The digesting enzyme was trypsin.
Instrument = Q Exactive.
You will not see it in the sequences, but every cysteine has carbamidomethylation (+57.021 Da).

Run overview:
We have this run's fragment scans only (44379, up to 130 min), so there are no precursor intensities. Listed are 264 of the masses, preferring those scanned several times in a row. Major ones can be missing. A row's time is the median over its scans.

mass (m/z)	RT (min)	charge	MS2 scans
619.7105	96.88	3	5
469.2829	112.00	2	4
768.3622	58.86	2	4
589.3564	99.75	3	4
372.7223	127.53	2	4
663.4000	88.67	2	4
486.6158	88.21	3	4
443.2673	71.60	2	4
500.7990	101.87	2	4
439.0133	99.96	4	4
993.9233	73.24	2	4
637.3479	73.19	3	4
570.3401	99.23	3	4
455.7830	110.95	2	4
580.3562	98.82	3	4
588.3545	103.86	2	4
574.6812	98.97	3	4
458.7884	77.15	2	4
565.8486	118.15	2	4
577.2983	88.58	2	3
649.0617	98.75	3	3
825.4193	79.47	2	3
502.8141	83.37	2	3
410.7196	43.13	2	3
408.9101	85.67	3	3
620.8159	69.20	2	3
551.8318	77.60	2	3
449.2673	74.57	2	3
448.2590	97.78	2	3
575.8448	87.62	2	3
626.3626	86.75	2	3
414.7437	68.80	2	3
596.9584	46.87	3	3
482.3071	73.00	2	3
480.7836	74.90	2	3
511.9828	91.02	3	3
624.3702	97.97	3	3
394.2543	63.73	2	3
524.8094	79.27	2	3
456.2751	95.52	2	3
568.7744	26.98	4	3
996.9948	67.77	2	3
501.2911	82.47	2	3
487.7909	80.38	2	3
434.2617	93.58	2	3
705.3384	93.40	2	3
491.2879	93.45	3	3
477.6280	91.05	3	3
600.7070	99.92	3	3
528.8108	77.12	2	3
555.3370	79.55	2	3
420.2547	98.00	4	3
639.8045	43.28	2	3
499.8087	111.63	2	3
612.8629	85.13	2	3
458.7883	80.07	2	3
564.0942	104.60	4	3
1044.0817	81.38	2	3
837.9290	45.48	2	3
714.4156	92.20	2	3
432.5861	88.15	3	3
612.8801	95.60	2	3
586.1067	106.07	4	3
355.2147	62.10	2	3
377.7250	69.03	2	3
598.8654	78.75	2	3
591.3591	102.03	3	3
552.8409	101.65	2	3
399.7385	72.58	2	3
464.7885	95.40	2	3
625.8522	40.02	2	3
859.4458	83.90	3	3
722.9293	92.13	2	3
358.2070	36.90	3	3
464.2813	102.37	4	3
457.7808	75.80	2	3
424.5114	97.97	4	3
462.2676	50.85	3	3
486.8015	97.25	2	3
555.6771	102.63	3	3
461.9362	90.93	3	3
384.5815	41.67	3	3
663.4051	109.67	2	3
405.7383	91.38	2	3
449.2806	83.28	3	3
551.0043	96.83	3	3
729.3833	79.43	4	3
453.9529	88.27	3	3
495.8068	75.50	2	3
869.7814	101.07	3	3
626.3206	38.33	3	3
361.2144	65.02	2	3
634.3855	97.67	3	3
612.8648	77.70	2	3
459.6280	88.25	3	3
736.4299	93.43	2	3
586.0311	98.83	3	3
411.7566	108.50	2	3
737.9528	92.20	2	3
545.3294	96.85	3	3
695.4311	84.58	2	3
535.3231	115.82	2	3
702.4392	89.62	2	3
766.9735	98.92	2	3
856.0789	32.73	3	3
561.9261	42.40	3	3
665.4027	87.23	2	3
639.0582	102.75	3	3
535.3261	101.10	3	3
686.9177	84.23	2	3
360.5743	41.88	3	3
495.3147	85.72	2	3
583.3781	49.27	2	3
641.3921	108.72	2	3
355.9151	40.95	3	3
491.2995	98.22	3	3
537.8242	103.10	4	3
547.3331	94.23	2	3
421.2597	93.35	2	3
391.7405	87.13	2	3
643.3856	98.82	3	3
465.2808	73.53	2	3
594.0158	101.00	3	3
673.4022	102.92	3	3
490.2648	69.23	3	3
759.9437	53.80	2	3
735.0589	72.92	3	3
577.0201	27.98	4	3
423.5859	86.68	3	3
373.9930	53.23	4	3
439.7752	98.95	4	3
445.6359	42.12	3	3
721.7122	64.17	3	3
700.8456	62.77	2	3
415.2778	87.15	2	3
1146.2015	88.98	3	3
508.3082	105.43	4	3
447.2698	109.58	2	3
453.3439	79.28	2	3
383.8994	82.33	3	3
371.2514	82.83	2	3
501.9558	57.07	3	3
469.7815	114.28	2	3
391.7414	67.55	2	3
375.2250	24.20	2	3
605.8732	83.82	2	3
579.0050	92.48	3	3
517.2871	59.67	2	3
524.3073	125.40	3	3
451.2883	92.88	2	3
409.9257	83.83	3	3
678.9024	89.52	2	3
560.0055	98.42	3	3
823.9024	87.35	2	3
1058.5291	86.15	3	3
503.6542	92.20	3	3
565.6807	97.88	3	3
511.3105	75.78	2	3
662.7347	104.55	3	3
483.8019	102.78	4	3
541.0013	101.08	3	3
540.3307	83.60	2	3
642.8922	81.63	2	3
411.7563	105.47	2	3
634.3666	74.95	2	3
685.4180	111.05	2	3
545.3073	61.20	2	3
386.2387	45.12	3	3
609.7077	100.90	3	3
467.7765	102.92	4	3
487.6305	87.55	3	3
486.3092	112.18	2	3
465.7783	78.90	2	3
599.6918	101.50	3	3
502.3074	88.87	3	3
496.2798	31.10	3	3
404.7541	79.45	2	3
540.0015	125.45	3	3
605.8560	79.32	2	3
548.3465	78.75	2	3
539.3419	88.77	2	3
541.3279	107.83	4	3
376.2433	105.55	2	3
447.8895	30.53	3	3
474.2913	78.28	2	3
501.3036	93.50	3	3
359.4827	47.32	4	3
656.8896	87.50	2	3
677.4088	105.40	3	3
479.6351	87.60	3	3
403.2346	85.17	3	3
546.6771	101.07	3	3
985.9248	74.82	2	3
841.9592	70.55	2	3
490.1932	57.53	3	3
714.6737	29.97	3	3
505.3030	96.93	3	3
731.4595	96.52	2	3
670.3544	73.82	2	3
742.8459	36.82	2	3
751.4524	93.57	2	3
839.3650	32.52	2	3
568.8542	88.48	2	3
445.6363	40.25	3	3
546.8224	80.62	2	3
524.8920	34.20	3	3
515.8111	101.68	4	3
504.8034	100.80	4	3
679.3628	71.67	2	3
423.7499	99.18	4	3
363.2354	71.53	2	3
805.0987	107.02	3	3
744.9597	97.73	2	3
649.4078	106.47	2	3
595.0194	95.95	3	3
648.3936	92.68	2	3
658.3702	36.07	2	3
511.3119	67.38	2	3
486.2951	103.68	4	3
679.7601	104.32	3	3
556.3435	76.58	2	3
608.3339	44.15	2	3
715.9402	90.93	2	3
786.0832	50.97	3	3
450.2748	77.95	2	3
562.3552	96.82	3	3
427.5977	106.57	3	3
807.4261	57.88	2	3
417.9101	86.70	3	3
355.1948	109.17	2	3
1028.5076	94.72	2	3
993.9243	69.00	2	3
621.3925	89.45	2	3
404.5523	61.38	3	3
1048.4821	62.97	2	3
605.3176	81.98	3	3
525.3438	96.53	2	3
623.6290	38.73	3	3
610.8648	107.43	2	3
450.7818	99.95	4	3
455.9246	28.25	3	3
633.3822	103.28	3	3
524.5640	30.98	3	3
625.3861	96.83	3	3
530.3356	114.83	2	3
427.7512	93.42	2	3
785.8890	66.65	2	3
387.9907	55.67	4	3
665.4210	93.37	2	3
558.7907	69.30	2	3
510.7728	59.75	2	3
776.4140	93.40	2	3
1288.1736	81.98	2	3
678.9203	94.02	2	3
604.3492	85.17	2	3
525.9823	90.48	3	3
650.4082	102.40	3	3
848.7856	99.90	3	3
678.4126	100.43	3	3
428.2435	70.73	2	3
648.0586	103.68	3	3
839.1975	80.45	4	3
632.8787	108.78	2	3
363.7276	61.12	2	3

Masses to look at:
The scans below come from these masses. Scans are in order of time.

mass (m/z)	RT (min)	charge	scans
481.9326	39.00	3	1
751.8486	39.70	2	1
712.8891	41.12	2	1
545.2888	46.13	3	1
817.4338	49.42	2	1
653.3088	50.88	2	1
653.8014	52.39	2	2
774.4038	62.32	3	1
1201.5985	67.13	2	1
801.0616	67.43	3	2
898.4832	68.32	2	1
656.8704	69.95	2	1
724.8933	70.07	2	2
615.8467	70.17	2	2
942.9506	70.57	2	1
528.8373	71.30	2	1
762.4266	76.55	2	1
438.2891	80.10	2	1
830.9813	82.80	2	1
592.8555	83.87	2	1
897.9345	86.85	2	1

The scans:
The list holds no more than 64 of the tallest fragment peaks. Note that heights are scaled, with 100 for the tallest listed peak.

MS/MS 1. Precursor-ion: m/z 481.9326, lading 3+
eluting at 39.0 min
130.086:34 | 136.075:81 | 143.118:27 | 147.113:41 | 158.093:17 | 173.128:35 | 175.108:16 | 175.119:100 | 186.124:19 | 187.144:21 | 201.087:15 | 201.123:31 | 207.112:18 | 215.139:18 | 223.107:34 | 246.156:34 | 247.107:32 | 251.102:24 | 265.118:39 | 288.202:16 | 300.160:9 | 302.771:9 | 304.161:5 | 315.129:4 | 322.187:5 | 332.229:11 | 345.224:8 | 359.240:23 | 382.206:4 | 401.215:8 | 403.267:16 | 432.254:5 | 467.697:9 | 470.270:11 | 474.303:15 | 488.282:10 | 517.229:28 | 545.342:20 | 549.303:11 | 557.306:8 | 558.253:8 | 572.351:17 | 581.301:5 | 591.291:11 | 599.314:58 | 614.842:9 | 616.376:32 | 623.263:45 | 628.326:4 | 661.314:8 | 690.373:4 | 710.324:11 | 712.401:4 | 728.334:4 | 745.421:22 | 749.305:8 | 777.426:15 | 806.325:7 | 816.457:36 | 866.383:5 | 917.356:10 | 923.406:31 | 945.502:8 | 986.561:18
Interpreted peaks: {"y1": 147.113, "y3": 332.229, "y4": 403.267, "y5": 474.303, "y6": 545.342, "y7": 616.376, "y8": 745.421, "y9": 816.457, "y11": 986.561, "b2": 201.123, "b6": 628.326, "y1-NH3": 130.086, "y12-NH3++": 549.303, "a2": 173.128, "internal-EQG": 315.129}
Interpretation: LSEQGLAEAAAAGKK (prob. 99%)

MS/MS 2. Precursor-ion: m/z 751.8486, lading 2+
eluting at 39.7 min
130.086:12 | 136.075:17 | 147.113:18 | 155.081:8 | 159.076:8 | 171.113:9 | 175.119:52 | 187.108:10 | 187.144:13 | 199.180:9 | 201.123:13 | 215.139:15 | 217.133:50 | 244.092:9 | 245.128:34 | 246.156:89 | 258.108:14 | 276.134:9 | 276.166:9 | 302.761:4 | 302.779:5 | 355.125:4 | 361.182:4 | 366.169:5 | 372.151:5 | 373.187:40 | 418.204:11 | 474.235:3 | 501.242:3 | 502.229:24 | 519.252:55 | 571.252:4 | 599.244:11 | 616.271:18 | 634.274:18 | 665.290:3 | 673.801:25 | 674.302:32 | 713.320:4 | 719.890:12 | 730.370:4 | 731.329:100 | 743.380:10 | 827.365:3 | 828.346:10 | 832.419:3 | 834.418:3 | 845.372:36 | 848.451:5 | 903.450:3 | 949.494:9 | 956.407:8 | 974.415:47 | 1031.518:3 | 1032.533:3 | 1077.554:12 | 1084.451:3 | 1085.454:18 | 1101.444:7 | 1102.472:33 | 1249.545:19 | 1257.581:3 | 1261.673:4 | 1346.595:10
Interpreted peaks: {"y1": 175.119, "y2": 246.156, "y3": 361.182, "y4": 418.204, "y5": 519.252, "y6": 634.274, "y7": 731.329, "y7++": 366.169, "y8": 845.372, "y9": 974.415, "y10": 1102.472, "y11": 1249.545, "y12": 1346.595, "y12++": 673.801, "y5-H2O": 501.242, "y5-NH3": 502.229, "y6-H2O": 616.271, "y7-H2O": 713.320, "y8-H2O": 827.365, "y8-NH3": 828.346, "y9-H2O": 956.407, "y10-NH3": 1085.454, "y12-NH3++": 665.290, "internal-TG": 159.076, "internal-PF-CO": 217.133, "internal-EN": 244.092, "internal-PF": 245.128, "internal-QE": 258.108, "internal-FQ": 276.134, "internal-QEN": 372.151, "internal-PFQ": 373.187, "y12++ isotope": 674.302}
Interpretation: GVPFQENPDTGDAR (prob. 99%)

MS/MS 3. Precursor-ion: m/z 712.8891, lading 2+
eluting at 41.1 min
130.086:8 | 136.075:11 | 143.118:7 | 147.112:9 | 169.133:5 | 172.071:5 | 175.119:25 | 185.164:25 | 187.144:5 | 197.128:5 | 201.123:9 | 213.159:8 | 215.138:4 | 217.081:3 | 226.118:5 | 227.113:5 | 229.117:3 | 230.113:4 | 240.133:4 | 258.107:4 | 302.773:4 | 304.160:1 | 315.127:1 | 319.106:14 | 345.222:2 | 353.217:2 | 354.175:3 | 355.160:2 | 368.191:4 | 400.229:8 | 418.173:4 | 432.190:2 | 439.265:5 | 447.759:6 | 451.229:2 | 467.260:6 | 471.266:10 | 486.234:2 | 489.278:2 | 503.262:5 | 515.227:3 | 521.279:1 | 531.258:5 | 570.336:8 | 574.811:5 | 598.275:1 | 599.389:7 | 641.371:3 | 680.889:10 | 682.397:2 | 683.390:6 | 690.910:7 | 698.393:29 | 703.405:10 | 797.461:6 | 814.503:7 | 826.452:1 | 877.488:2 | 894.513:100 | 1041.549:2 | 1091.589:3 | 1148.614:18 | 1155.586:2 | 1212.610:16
Interpreted peaks: {"y1": 175.119, "y4": 400.229, "y5": 471.266, "y6": 570.336, "y7": 641.371, "y8": 698.393, "y9": 797.461, "y10": 894.513, "y10++": 447.759, "y11": 1041.549, "y11++": 521.279, "y13": 1155.586, "y14": 1212.610, "b2": 213.159, "b6": 531.258, "y10-NH3": 877.488, "y11-CH4SO++": 489.278, "y13-CH4SO": 1091.589, "y14-CH4SO": 1148.614, "b6-CH4SO": 467.260, "a2": 185.164, "a6": 503.262, "prec-CH4SO++": 680.889, "internal-PV-CO": 169.133, "internal-GGG": 172.071, "internal-PV": 197.128, "internal-AGP": 226.118, "internal-GGGM(+15.99)": 319.106}
Interpretation: VIGGGM(+15.99)PVGAVAGPAR (prob. 99%)

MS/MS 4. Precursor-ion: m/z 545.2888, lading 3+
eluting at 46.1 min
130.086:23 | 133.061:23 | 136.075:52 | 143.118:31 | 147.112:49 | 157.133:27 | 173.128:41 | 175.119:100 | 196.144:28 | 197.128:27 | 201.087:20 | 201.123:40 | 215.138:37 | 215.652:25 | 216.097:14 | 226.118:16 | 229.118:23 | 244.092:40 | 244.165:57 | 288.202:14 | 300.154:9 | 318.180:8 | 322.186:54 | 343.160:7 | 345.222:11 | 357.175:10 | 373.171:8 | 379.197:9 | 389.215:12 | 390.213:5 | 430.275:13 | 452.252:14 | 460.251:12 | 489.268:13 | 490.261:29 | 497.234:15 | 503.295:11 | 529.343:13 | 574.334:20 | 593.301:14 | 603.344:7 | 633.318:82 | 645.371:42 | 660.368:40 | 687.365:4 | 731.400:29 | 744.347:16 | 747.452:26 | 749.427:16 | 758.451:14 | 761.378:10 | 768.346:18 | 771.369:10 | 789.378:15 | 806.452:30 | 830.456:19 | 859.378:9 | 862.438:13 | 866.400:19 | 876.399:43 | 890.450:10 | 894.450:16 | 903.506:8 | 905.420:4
Interpreted peaks: {"y1": 147.112, "y2": 244.165, "y5": 489.268, "y7": 633.318, "y8": 761.378, "y9": 876.399, "b4": 390.213, "b5": 503.295, "b6": 574.334, "b7": 645.371, "b8": 758.451, "y1-NH3": 130.086, "y8-NH3": 744.347, "y9-NH3": 859.378, "b3-NH3": 226.118, "b13-NH3++": 593.301, "internal-ALD": 300.154, "internal-GFI": 318.180, "internal-GSTP": 343.160, "internal-LDQ": 357.175, "internal-GFIA": 389.215}
Interpretation: GKGFIAALDQSGGSTPK (prob. 99%)

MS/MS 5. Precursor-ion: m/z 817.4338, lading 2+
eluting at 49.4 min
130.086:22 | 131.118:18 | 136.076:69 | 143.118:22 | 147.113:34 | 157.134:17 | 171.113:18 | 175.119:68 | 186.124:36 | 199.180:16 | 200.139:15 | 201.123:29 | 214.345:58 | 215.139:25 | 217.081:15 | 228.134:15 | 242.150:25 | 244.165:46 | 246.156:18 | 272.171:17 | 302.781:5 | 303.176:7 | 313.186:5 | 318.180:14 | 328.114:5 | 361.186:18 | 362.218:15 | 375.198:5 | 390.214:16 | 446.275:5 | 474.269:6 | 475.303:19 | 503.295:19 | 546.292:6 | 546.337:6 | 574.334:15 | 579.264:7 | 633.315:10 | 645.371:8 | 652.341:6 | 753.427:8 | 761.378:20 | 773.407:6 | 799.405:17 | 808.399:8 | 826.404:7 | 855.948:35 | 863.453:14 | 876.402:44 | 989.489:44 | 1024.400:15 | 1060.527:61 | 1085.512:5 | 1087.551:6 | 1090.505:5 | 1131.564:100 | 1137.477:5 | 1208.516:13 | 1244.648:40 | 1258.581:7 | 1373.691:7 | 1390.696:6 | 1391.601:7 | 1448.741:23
The same neutral mass as scan 4, in a different charge state, but 3 min later. The peaks in common include scan 4's b5, b6, b7, y1, y2, y7, y8 and y9.
Interpreted peaks: {"y1": 147.113, "y2": 244.165, "y6": 546.292, "y7": 633.315, "y8": 761.378, "y9": 876.402, "y10": 989.489, "y11": 1060.527, "y12": 1131.564, "y13": 1244.648, "y15": 1448.741, "b2": 186.124, "b4": 390.214, "b5": 503.295, "b6": 574.334, "b7": 645.371, "b15": 1390.696, "y1-NH3": 130.086, "a4": 362.218, "a5": 475.303, "a6": 546.337, "internal-GFI": 318.180, "internal-KGFI": 446.275}
Interpretation: GKGFIAALDQSGGSTPK (prob. 99%)

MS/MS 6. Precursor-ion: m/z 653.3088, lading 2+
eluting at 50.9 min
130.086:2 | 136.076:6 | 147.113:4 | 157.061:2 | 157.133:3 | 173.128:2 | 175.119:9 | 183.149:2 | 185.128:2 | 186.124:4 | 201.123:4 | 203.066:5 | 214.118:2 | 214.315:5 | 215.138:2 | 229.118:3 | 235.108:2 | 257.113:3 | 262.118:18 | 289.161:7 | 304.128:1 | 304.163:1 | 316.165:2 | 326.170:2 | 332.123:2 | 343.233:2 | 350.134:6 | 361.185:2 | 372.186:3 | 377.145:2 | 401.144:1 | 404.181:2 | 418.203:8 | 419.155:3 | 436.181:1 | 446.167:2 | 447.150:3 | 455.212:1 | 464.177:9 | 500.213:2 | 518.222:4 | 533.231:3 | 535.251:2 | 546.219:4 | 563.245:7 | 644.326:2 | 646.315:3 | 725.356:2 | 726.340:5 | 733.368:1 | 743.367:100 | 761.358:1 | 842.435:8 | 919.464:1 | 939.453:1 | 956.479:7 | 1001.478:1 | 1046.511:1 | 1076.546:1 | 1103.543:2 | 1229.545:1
Interpreted peaks: {"y1": 175.119, "y2": 289.161, "y3": 418.203, "y4": 533.231, "y5": 646.315, "y6": 743.367, "y6++": 372.186, "y7": 842.435, "y8": 956.479, "y9": 1103.543, "b2": 203.066, "b3": 350.134, "b4": 464.177, "b5": 563.245, "y6-H2O": 725.356, "y6-NH3": 726.340, "y8-NH3": 939.453, "b3-H2O": 332.123, "b4-H2O": 446.167, "b4-NH3": 447.150, "b5-NH3": 546.219, "a4": 436.181, "a5": 535.251, "internal-NV-CO": 186.124, "internal-LD-CO": 201.123, "internal-NV": 214.118, "internal-LD": 229.118, "internal-FN": 262.118, "internal-PLD": 326.170, "internal-FNV": 361.185, "internal-DFN": 377.145, "internal-PLDE": 455.212}
Interpretation: SDFNVPLDENR (prob. 99%)

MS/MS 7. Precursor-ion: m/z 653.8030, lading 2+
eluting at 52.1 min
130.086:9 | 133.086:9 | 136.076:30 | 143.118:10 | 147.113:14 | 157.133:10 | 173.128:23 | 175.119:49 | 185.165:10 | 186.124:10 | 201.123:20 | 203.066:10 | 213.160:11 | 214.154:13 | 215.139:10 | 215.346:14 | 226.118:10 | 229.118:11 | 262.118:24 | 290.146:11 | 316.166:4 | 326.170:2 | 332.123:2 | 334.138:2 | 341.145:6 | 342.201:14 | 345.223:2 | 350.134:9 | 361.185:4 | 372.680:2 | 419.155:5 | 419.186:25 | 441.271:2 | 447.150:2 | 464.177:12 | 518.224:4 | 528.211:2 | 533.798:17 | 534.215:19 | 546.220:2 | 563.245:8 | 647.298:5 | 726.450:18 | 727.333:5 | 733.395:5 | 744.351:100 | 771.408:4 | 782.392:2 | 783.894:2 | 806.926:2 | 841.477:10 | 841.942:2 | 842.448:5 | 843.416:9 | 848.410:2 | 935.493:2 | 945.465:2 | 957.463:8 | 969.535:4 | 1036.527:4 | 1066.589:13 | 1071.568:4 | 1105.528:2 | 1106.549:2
Against scan 6, this peptide measures about 0.99 Da heavier. Recurring here: scan 6's b2, b3, b4, b5 and y1. Moved by the same mass: that scan's y2 to 290.146, y3 to 419.186, y4 to 534.215, y5 to 647.298, y6 to 744.351.
Interpreted peaks: {"y1": 175.119, "y2": 290.146, "y3": 419.186, "y4": 534.215, "y5": 647.298, "y6": 744.351, "y6++": 372.680, "y7": 843.416, "y8": 957.463, "b2": 203.066, "b3": 350.134, "b4": 464.177, "b5": 563.245, "b3-H2O": 332.123, "b4-NH3": 447.150, "b5-NH3": 546.220, "internal-LD-CO": 201.123, "internal-LD": 229.118, "internal-FN": 262.118, "internal-PLD": 326.170, "internal-FNV": 361.185}
Interpretation: SDFNVPLDEN(+0.98)R (prob. 99%)

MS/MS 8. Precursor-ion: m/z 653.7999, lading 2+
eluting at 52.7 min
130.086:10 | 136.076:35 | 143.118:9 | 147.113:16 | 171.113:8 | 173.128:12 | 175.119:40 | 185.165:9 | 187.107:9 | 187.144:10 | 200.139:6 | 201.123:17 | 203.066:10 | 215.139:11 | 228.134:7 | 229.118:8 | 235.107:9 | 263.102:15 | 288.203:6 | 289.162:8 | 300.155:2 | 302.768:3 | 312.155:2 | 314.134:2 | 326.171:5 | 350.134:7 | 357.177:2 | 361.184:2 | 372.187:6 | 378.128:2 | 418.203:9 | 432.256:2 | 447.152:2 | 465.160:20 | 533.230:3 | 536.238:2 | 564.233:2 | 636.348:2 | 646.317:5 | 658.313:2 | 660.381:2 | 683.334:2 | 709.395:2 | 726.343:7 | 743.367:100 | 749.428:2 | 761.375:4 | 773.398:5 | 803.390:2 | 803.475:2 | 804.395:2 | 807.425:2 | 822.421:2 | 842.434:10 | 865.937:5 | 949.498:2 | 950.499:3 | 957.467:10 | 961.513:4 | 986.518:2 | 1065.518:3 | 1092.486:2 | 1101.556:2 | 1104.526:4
The same precursor as scan 7. A modification may sit on another residue here, which would move the fragments between the two sites. Shared peaks include that scan's b2, b3, y1 and y8.
Interpreted peaks: {"y1": 175.119, "y2": 289.162, "y3": 418.203, "y4": 533.230, "y5": 646.317, "y6": 743.367, "y6++": 372.187, "y7": 842.434, "y8": 957.467, "y9": 1104.526, "b2": 203.066, "b3": 350.134, "b4": 465.160, "b5": 564.233, "y6-NH3": 726.343, "b4-H2O": 447.152, "internal-LD-CO": 201.123, "internal-LD": 229.118, "internal-DF-CO": 235.107, "internal-DF": 263.102, "internal-N(+0.98)VP": 312.155, "internal-PLD": 326.171, "internal-DFN(+0.98)": 378.128}
Interpretation: SDFN(+0.98)VPLDENR (prob. 99%)

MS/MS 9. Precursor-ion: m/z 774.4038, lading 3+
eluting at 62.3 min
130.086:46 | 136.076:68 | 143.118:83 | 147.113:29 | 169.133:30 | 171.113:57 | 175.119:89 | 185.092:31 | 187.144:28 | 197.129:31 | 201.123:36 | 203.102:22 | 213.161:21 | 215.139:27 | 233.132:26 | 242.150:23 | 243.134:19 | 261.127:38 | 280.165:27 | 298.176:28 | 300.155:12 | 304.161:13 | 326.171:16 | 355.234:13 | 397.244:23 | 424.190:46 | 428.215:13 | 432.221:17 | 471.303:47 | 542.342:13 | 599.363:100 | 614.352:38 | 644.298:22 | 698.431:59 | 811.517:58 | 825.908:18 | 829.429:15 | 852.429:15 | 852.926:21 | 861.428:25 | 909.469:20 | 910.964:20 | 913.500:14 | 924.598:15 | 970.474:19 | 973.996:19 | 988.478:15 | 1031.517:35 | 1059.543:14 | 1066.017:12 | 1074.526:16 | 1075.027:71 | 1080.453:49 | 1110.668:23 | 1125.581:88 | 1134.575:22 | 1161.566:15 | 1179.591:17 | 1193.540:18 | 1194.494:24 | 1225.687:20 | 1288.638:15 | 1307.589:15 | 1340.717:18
Interpreted peaks: {"y1": 175.119, "y4": 471.303, "y5": 542.342, "y6": 599.363, "y7": 698.431, "y8": 811.517, "y9": 924.598, "y11": 1110.668, "y12": 1225.687, "b2": 203.102, "b3": 300.155, "b2-H2O": 185.092, "internal-PSI-H2O": 280.165, "internal-PSI": 298.176, "internal-PSIV": 397.244, "Y immonium": 136.076}
Interpretation: TTPSIVAYMEDGEILVGAPAKR picked at isotope +3 (prob. 90%)

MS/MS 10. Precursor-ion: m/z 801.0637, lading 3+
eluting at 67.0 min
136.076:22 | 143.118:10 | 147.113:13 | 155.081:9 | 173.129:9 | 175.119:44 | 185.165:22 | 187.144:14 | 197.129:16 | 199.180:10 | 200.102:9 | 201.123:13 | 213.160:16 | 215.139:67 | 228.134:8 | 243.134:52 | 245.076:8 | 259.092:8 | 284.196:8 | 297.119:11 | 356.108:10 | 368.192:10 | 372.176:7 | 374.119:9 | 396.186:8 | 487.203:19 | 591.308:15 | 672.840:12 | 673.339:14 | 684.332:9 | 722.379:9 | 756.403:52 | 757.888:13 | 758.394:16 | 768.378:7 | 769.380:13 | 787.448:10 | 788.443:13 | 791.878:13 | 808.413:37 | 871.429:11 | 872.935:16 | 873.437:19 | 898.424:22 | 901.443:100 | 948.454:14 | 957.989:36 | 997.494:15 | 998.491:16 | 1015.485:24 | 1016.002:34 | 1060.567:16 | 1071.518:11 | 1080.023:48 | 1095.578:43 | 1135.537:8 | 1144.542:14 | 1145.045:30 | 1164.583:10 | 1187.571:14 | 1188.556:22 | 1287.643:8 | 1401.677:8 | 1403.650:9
Interpreted peaks: {"y1": 175.119, "y6": 756.403, "y7": 871.429, "y10++": 591.308, "y11++": 672.840, "y12++": 722.379, "y13++": 757.888, "y14++": 808.413, "y15++": 872.935, "y16++": 901.443, "y17++": 957.989, "y19++": 1080.023, "y20++": 1144.542, "b2": 243.134, "b3": 372.176, "b4": 487.203, "y10-NH3": 1164.583, "y19-NH3++": 1071.518, "y20-H2O++": 1135.537, "a2": 215.139, "internal-PG": 155.081, "internal-SI-CO": 173.129, "internal-SI": 201.123, "internal-ED": 245.076, "internal-EE": 259.092, "internal-EED-H2O": 356.108, "internal-EED": 374.119, "Y immonium": 136.076, "y11++ isotope": 673.339, "y13++ isotope": 758.394, "y15++ isotope": 873.437, "y20++ isotope": 1145.045}
Interpretation: IEEDLGETAVYPGRDAFYSIR (prob. 99%)

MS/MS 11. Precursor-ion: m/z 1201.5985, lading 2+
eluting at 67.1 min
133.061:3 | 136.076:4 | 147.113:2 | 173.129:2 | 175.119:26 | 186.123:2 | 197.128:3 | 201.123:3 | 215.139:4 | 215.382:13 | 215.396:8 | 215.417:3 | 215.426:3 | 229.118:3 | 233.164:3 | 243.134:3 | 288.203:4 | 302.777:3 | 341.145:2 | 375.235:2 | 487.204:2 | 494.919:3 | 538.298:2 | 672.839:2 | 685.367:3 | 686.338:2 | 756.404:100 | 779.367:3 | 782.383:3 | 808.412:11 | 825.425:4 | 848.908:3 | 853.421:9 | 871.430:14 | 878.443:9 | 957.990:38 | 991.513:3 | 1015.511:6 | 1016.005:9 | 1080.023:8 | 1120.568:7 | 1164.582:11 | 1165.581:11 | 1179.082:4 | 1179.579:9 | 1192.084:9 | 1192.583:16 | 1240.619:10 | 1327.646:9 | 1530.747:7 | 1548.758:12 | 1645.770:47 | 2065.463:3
Interpreted peaks: {"y1": 175.119, "y2": 288.203, "y3": 375.235, "y4": 538.298, "y5": 685.367, "y6": 756.404, "y7": 871.430, "y11++": 672.839, "y14++": 808.412, "y17++": 957.990, "y18++": 1015.511, "y19++": 1080.023, "b2": 243.134, "b4": 487.204, "b14": 1530.747, "b15": 1645.770, "y7-H2O": 853.421, "y10-NH3": 1164.582, "y11-NH3": 1327.646, "a2": 215.139, "prec-H2O++": 1192.084, "prec-NH3++": 1192.583, "internal-SI-CO": 173.129, "internal-SI": 201.123, "internal-DL": 229.118, "Y immonium": 136.076, "y18++ isotope": 1016.005, "y10-NH3 isotope": 1165.581}
Interpretation: IEEDLGETAVYPGRDAFYSIR picked at isotope +1 (prob. 99%)

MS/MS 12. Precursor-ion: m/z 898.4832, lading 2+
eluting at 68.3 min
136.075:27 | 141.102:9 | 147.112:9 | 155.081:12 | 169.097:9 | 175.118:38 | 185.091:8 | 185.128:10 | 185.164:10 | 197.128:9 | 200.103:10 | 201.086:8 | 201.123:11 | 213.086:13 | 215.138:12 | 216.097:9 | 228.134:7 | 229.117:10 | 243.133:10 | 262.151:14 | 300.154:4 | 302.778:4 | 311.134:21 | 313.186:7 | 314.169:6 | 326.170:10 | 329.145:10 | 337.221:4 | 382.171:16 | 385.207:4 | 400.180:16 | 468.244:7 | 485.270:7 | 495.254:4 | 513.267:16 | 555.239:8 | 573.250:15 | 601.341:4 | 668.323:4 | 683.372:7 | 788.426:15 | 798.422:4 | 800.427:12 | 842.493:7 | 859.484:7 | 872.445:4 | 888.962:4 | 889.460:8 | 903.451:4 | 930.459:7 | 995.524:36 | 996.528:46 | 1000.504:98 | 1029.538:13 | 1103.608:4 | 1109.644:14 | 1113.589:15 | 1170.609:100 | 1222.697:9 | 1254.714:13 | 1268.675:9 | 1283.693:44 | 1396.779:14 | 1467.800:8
Interpreted peaks: {"y1": 175.118, "y8": 788.426, "y9": 903.451, "y10": 1000.504, "y11": 1113.589, "y12": 1170.609, "y13": 1283.693, "y14": 1396.779, "b2": 201.086, "b3": 329.145, "b4": 400.180, "b5": 513.267, "b7": 683.372, "b3-H2O": 311.134, "b4-H2O": 382.171, "b5-H2O": 495.254, "a5": 485.270, "internal-PD-CO": 185.091, "internal-AL": 185.128, "internal-AQ": 200.103, "internal-PD": 213.086, "internal-QAL": 313.186, "internal-LPD": 326.170, "internal-PDEAAA": 555.239}
Interpretation: EAQALIGLPDEAAATAVR (prob. 99%)

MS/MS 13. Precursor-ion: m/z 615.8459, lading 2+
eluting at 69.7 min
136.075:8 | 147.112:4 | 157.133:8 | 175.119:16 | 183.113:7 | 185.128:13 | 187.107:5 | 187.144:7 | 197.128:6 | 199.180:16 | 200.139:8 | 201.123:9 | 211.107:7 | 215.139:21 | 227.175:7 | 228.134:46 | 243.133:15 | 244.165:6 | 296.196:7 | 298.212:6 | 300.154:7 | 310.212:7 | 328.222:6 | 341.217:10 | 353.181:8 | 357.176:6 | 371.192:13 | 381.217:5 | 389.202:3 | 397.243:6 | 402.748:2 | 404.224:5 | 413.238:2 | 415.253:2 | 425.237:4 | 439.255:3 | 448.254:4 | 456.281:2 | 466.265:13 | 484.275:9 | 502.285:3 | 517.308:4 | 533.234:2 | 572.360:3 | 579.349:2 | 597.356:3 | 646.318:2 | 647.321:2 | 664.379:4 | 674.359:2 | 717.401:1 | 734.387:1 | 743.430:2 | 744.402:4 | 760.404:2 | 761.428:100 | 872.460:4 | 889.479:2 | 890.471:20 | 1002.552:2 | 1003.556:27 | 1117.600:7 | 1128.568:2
Interpreted peaks: {"y1": 175.119, "y3": 404.224, "y4": 517.308, "y5": 664.379, "y6": 761.428, "y6++": 381.217, "y7": 890.471, "y8": 1003.556, "y8++": 502.285, "y9": 1117.600, "b2": 228.134, "b3": 341.217, "y6-NH3": 744.402, "y7-H2O": 872.460, "b2-NH3": 211.107, "a2": 200.139, "internal-IT-CO": 187.144, "internal-IT-H2O": 197.128, "internal-IT": 215.139, "internal-LE": 243.133, "internal-NLE": 357.176}
Interpretation: INLEPFITQR (prob. 99%)

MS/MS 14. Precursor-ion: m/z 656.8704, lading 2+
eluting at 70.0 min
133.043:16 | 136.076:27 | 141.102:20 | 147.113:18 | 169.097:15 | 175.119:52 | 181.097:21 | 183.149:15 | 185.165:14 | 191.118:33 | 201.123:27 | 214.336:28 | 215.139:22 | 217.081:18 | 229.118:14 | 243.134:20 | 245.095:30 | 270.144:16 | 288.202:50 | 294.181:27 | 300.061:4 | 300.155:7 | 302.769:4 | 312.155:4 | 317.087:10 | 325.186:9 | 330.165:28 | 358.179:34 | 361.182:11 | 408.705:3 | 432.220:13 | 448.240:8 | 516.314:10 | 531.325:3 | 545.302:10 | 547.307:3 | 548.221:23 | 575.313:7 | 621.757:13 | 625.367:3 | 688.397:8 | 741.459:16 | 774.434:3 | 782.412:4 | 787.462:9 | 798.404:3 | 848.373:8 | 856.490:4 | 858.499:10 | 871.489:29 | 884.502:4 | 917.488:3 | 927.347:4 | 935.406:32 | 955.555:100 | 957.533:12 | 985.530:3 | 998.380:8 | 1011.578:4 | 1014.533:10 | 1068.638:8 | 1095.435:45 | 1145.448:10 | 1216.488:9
Interpreted peaks: {"y1": 175.119, "y2": 288.202, "y5": 575.313, "y6": 688.397, "y7": 787.462, "y8": 858.499, "y9": 955.555, "y10": 1068.638, "b2": 245.095, "b3": 358.179, "b2-CH4SO": 181.097, "b3-CH4SO": 294.181, "internal-ADL": 300.155}
Interpretation: M(+15.99)PLPAVITADLR (prob. 99%)

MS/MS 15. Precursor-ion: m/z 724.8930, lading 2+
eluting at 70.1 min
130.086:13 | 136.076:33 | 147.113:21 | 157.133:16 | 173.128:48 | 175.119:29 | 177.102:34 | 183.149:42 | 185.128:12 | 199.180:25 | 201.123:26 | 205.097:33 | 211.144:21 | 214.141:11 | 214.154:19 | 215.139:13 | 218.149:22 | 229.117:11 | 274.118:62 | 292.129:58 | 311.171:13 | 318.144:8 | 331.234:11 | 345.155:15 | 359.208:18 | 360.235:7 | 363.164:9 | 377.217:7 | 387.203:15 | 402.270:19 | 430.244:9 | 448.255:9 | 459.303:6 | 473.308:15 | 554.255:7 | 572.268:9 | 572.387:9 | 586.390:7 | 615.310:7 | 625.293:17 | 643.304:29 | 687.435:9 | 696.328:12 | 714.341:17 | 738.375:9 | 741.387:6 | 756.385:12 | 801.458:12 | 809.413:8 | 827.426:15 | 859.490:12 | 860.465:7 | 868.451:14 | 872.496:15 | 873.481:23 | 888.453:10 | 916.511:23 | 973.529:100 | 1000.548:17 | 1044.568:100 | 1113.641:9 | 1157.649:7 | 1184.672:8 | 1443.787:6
Interpreted peaks: {"y1": 147.113, "y2": 218.149, "y3": 331.234, "y4": 402.270, "y5": 473.308, "y6": 586.390, "y7": 687.435, "y9": 859.490, "y9++": 430.244, "y10": 916.511, "y11": 973.529, "y12": 1044.568, "y13": 1157.649, "b2": 205.097, "b3": 292.129, "y1-NH3": 130.086, "y2-NH3": 201.123, "b3-H2O": 274.118, "b4-H2O": 387.203, "a2": 177.102, "internal-IA-CO": 157.133, "internal-IA": 185.128, "internal-TL": 215.139}
Interpretation: GFSIAGGGDTLAAIAK (prob. 99%)

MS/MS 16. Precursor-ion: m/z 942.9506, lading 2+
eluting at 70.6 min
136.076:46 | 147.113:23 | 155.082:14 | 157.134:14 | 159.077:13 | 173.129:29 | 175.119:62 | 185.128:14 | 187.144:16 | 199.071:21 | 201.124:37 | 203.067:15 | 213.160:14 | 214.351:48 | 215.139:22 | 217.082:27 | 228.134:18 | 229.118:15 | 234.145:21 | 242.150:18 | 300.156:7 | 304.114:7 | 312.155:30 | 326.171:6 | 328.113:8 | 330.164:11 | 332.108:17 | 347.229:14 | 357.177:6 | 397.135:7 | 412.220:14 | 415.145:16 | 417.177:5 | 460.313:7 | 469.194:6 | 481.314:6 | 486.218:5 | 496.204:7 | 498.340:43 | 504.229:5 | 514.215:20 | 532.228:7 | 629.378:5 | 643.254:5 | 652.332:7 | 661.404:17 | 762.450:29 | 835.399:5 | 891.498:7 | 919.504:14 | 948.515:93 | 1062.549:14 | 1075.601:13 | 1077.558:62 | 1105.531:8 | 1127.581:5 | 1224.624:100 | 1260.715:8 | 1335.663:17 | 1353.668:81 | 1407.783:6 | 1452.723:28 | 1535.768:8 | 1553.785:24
Interpreted peaks: {"y1": 175.119, "y4": 498.340, "y5": 661.404, "y6": 762.450, "y7": 891.498, "y8": 948.515, "y9": 1077.558, "y10": 1224.624, "y11": 1353.668, "y13": 1553.785, "b2": 203.067, "b3": 332.108, "b5": 532.228, "y4-NH3": 481.314, "y11-H2O": 1335.663, "y13-H2O": 1535.768, "b4-H2O": 415.145, "b5-H2O": 514.215, "b6-H2O": 643.254, "a3": 304.114, "a5": 504.229, "internal-TV-CO": 173.129, "internal-TV": 201.124, "internal-VE": 229.118, "internal-ETV-H2O": 312.155, "internal-ETV": 330.164, "Y immonium": 136.076}
Interpretation: SN(+0.98)ETVEFEGETYPLIR (prob. 98%)

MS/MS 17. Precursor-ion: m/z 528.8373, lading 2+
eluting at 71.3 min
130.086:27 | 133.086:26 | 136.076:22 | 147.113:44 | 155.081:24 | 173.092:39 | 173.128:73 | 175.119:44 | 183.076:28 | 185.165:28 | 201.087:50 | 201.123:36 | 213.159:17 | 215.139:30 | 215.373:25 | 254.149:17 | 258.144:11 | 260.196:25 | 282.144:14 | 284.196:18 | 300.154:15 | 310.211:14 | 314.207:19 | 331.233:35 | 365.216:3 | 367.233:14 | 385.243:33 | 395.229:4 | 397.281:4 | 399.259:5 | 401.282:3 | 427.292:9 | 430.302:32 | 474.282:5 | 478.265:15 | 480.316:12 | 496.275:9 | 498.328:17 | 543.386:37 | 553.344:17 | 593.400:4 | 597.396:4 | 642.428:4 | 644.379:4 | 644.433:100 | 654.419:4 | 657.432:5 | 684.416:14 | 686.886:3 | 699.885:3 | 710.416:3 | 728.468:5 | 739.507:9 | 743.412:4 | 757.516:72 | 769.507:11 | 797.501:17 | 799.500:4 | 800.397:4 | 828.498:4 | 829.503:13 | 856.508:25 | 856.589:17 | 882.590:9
Interpreted peaks: {"y1": 147.113, "y2": 260.196, "y3": 331.233, "y4": 430.302, "y5": 543.386, "y6": 644.433, "y7": 757.516, "y8": 856.589, "b2": 201.087, "b3": 300.154, "y1-NH3": 130.086, "y3-NH3": 314.207, "y7-H2O": 739.507, "b2-H2O": 183.076, "b3-H2O": 282.144, "b4-H2O": 395.229, "b5-H2O": 496.275, "a2": 173.092, "internal-VL-CO": 185.165, "internal-VL": 213.159, "internal-LT": 215.139, "internal-AVL": 284.196, "internal-AVLT": 385.243, "internal-LVAI": 397.281, "internal-VLTL": 427.292}
Interpretation: EAVLTLVAIK (prob. 99%)

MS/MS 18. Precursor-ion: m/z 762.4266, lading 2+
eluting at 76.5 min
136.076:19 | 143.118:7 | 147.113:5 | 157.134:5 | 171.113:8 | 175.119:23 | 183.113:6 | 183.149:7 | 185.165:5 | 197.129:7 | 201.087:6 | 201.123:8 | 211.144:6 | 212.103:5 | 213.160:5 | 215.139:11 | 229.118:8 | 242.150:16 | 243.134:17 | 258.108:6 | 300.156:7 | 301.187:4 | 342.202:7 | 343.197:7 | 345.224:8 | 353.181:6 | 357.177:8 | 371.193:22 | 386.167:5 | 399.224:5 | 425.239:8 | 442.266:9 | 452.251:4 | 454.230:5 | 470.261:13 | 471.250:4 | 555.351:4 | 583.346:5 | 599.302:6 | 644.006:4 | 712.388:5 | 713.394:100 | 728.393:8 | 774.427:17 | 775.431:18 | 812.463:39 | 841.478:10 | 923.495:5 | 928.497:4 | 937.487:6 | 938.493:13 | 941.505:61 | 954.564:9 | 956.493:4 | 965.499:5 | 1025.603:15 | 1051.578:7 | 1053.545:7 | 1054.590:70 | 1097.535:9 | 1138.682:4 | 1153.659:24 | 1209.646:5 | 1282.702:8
Interpreted peaks: {"y1": 147.113, "y3": 301.187, "y7": 728.393, "y8": 841.478, "y9": 954.564, "y10": 1025.603, "y11": 1138.682, "b4": 386.167, "b10-NH3": 965.499}
Interpretation: AGQEIAIIADLQGPK (prob. 90%)

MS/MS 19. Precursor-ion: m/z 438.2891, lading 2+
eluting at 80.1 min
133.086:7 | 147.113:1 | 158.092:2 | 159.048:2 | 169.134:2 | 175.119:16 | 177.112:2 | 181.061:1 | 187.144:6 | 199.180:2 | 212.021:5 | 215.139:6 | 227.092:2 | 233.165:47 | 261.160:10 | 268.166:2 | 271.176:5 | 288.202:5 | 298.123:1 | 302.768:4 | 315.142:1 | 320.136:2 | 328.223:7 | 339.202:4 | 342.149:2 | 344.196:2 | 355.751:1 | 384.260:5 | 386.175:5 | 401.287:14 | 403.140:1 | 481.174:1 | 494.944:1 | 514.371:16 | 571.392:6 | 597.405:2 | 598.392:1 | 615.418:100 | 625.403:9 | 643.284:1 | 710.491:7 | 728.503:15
Interpreted peaks: {"y1": 175.119, "y2": 288.202, "y3": 401.287, "y4": 514.371, "y5": 615.418, "y6": 728.503, "b2": 261.160, "y1-NH3": 158.092, "y2-NH3": 271.176, "y3-NH3": 384.260, "y5-H2O": 597.405, "y5-NH3": 598.392, "y6-H2O": 710.491, "y6-H2O++": 355.751, "b3-H2O": 344.196, "a2": 233.165, "internal-LT-CO": 187.144, "internal-LT": 215.139, "internal-LTL": 328.223}
Interpretation: FLTLLLR (prob. 99%)

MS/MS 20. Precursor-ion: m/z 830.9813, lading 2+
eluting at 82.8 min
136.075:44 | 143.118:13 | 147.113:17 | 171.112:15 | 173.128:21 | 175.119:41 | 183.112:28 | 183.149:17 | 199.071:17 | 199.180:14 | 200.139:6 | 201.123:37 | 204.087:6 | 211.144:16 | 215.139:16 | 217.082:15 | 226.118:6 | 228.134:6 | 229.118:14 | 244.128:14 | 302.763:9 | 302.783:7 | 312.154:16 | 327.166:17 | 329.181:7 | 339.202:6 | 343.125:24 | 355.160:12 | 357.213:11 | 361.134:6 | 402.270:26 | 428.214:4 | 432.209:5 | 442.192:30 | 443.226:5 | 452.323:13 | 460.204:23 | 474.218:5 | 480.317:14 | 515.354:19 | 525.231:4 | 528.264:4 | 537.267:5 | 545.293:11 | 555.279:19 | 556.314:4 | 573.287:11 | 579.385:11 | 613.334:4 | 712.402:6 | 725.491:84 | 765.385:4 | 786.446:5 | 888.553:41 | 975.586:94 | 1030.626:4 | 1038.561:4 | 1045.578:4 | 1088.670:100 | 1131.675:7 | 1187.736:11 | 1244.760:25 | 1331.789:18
Interpreted peaks: {"y1": 147.113, "y4": 402.270, "y5": 515.354, "y7": 725.491, "y8": 888.553, "y9": 975.586, "y10": 1088.670, "y11": 1187.736, "y12": 1244.760, "y13": 1331.789, "b2": 201.123, "b5": 474.218, "b6": 573.287, "b2-H2O": 183.112, "b3-H2O": 312.154, "b6-H2O": 555.279, "a2": 173.128, "a6": 545.293, "internal-LG-CO": 143.118, "internal-LG": 171.112, "internal-PL-CO": 183.149, "internal-SE-H2O": 199.071, "internal-PL": 211.144, "internal-SE": 217.082, "internal-SGV-H2O": 226.118, "internal-SGV": 244.128, "internal-SGVI": 357.213, "internal-SESG": 361.134, "internal-PLLGV": 480.317, "internal-PLLGVV": 579.385, "Y immonium": 136.075}
Interpretation: ISESGVISYPLLGVVK (prob. 99%)

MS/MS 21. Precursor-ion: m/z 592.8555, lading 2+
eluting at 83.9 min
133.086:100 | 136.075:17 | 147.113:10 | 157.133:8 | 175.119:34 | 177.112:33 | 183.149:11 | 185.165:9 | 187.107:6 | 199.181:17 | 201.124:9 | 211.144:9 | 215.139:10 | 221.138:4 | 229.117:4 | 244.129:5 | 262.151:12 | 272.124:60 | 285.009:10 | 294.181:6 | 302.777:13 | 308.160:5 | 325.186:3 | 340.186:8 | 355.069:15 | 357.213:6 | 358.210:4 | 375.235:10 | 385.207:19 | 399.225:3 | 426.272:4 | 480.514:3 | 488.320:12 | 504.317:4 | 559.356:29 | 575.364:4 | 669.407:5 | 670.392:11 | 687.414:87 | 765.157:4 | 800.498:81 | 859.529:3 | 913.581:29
Interpreted peaks: {"y1": 175.119, "y2": 262.151, "y3": 375.235, "y4": 488.320, "y5": 559.356, "y6": 687.414, "y7": 800.498, "y8": 913.581, "b3": 272.124, "b4": 385.207, "y3-NH3": 358.210, "y6-H2O": 669.407, "y6-NH3": 670.392, "a3": 244.129, "a4": 357.213, "internal-LS": 201.124, "internal-LIQA": 426.272}
Interpretation: GDVLIQALLSR (prob. 99%)

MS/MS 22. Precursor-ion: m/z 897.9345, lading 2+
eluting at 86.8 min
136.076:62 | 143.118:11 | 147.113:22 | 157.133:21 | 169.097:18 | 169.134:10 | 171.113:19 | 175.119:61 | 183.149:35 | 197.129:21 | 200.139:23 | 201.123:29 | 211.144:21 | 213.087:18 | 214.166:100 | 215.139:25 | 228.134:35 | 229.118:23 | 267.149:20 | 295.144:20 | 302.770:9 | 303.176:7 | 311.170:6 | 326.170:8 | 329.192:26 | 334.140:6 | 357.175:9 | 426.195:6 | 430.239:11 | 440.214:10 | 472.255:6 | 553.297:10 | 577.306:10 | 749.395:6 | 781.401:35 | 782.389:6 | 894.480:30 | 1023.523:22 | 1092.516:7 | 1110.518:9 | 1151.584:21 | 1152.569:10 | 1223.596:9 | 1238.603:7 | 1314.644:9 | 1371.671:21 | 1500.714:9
Interpreted peaks: {"y1": 175.119, "y3": 329.192, "y4": 430.239, "y5": 577.306, "y7": 781.401, "y8": 894.480, "y9": 1023.523, "y10": 1151.584, "y11": 1314.644, "y12": 1371.671, "y13": 1500.714, "b2": 295.144, "a2": 267.149, "internal-FEG": 334.140, "Y immonium": 136.076}
Interpretation: FFEGYQELGFFTPGR (prob. 99%)

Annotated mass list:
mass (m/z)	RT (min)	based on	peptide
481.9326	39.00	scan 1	LSEQGLAEAAAAGKK
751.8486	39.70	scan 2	GVPFQENPDTGDAR
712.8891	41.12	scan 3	VIGGGM(+15.99)PVGAVAGPAR
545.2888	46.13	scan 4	GKGFIAALDQSGGSTPK
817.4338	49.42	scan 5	GKGFIAALDQSGGSTPK
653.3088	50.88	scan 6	SDFNVPLDENR
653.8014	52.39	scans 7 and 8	SDFN(+0.98)VPLDENR
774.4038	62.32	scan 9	TTPSIVAYMEDGEILVGAPAKR picked at isotope +3
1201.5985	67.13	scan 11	IEEDLGETAVYPGRDAFYSIR picked at isotope +1
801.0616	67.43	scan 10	IEEDLGETAVYPGRDAFYSIR
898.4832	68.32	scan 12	EAQALIGLPDEAAATAVR
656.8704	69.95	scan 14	M(+15.99)PLPAVITADLR
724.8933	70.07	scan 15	GFSIAGGGDTLAAIAK
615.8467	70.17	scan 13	INLEPFITQR
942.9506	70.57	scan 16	SN(+0.98)ETVEFEGETYPLIR
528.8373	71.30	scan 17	EAVLTLVAIK
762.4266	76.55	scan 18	AGQEIAIIADLQGPK
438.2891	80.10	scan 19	FLTLLLR
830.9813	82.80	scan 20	ISESGVISYPLLGVVK
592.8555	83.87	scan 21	GDVLIQALLSR
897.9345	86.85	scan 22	FFEGYQELGFFTPGR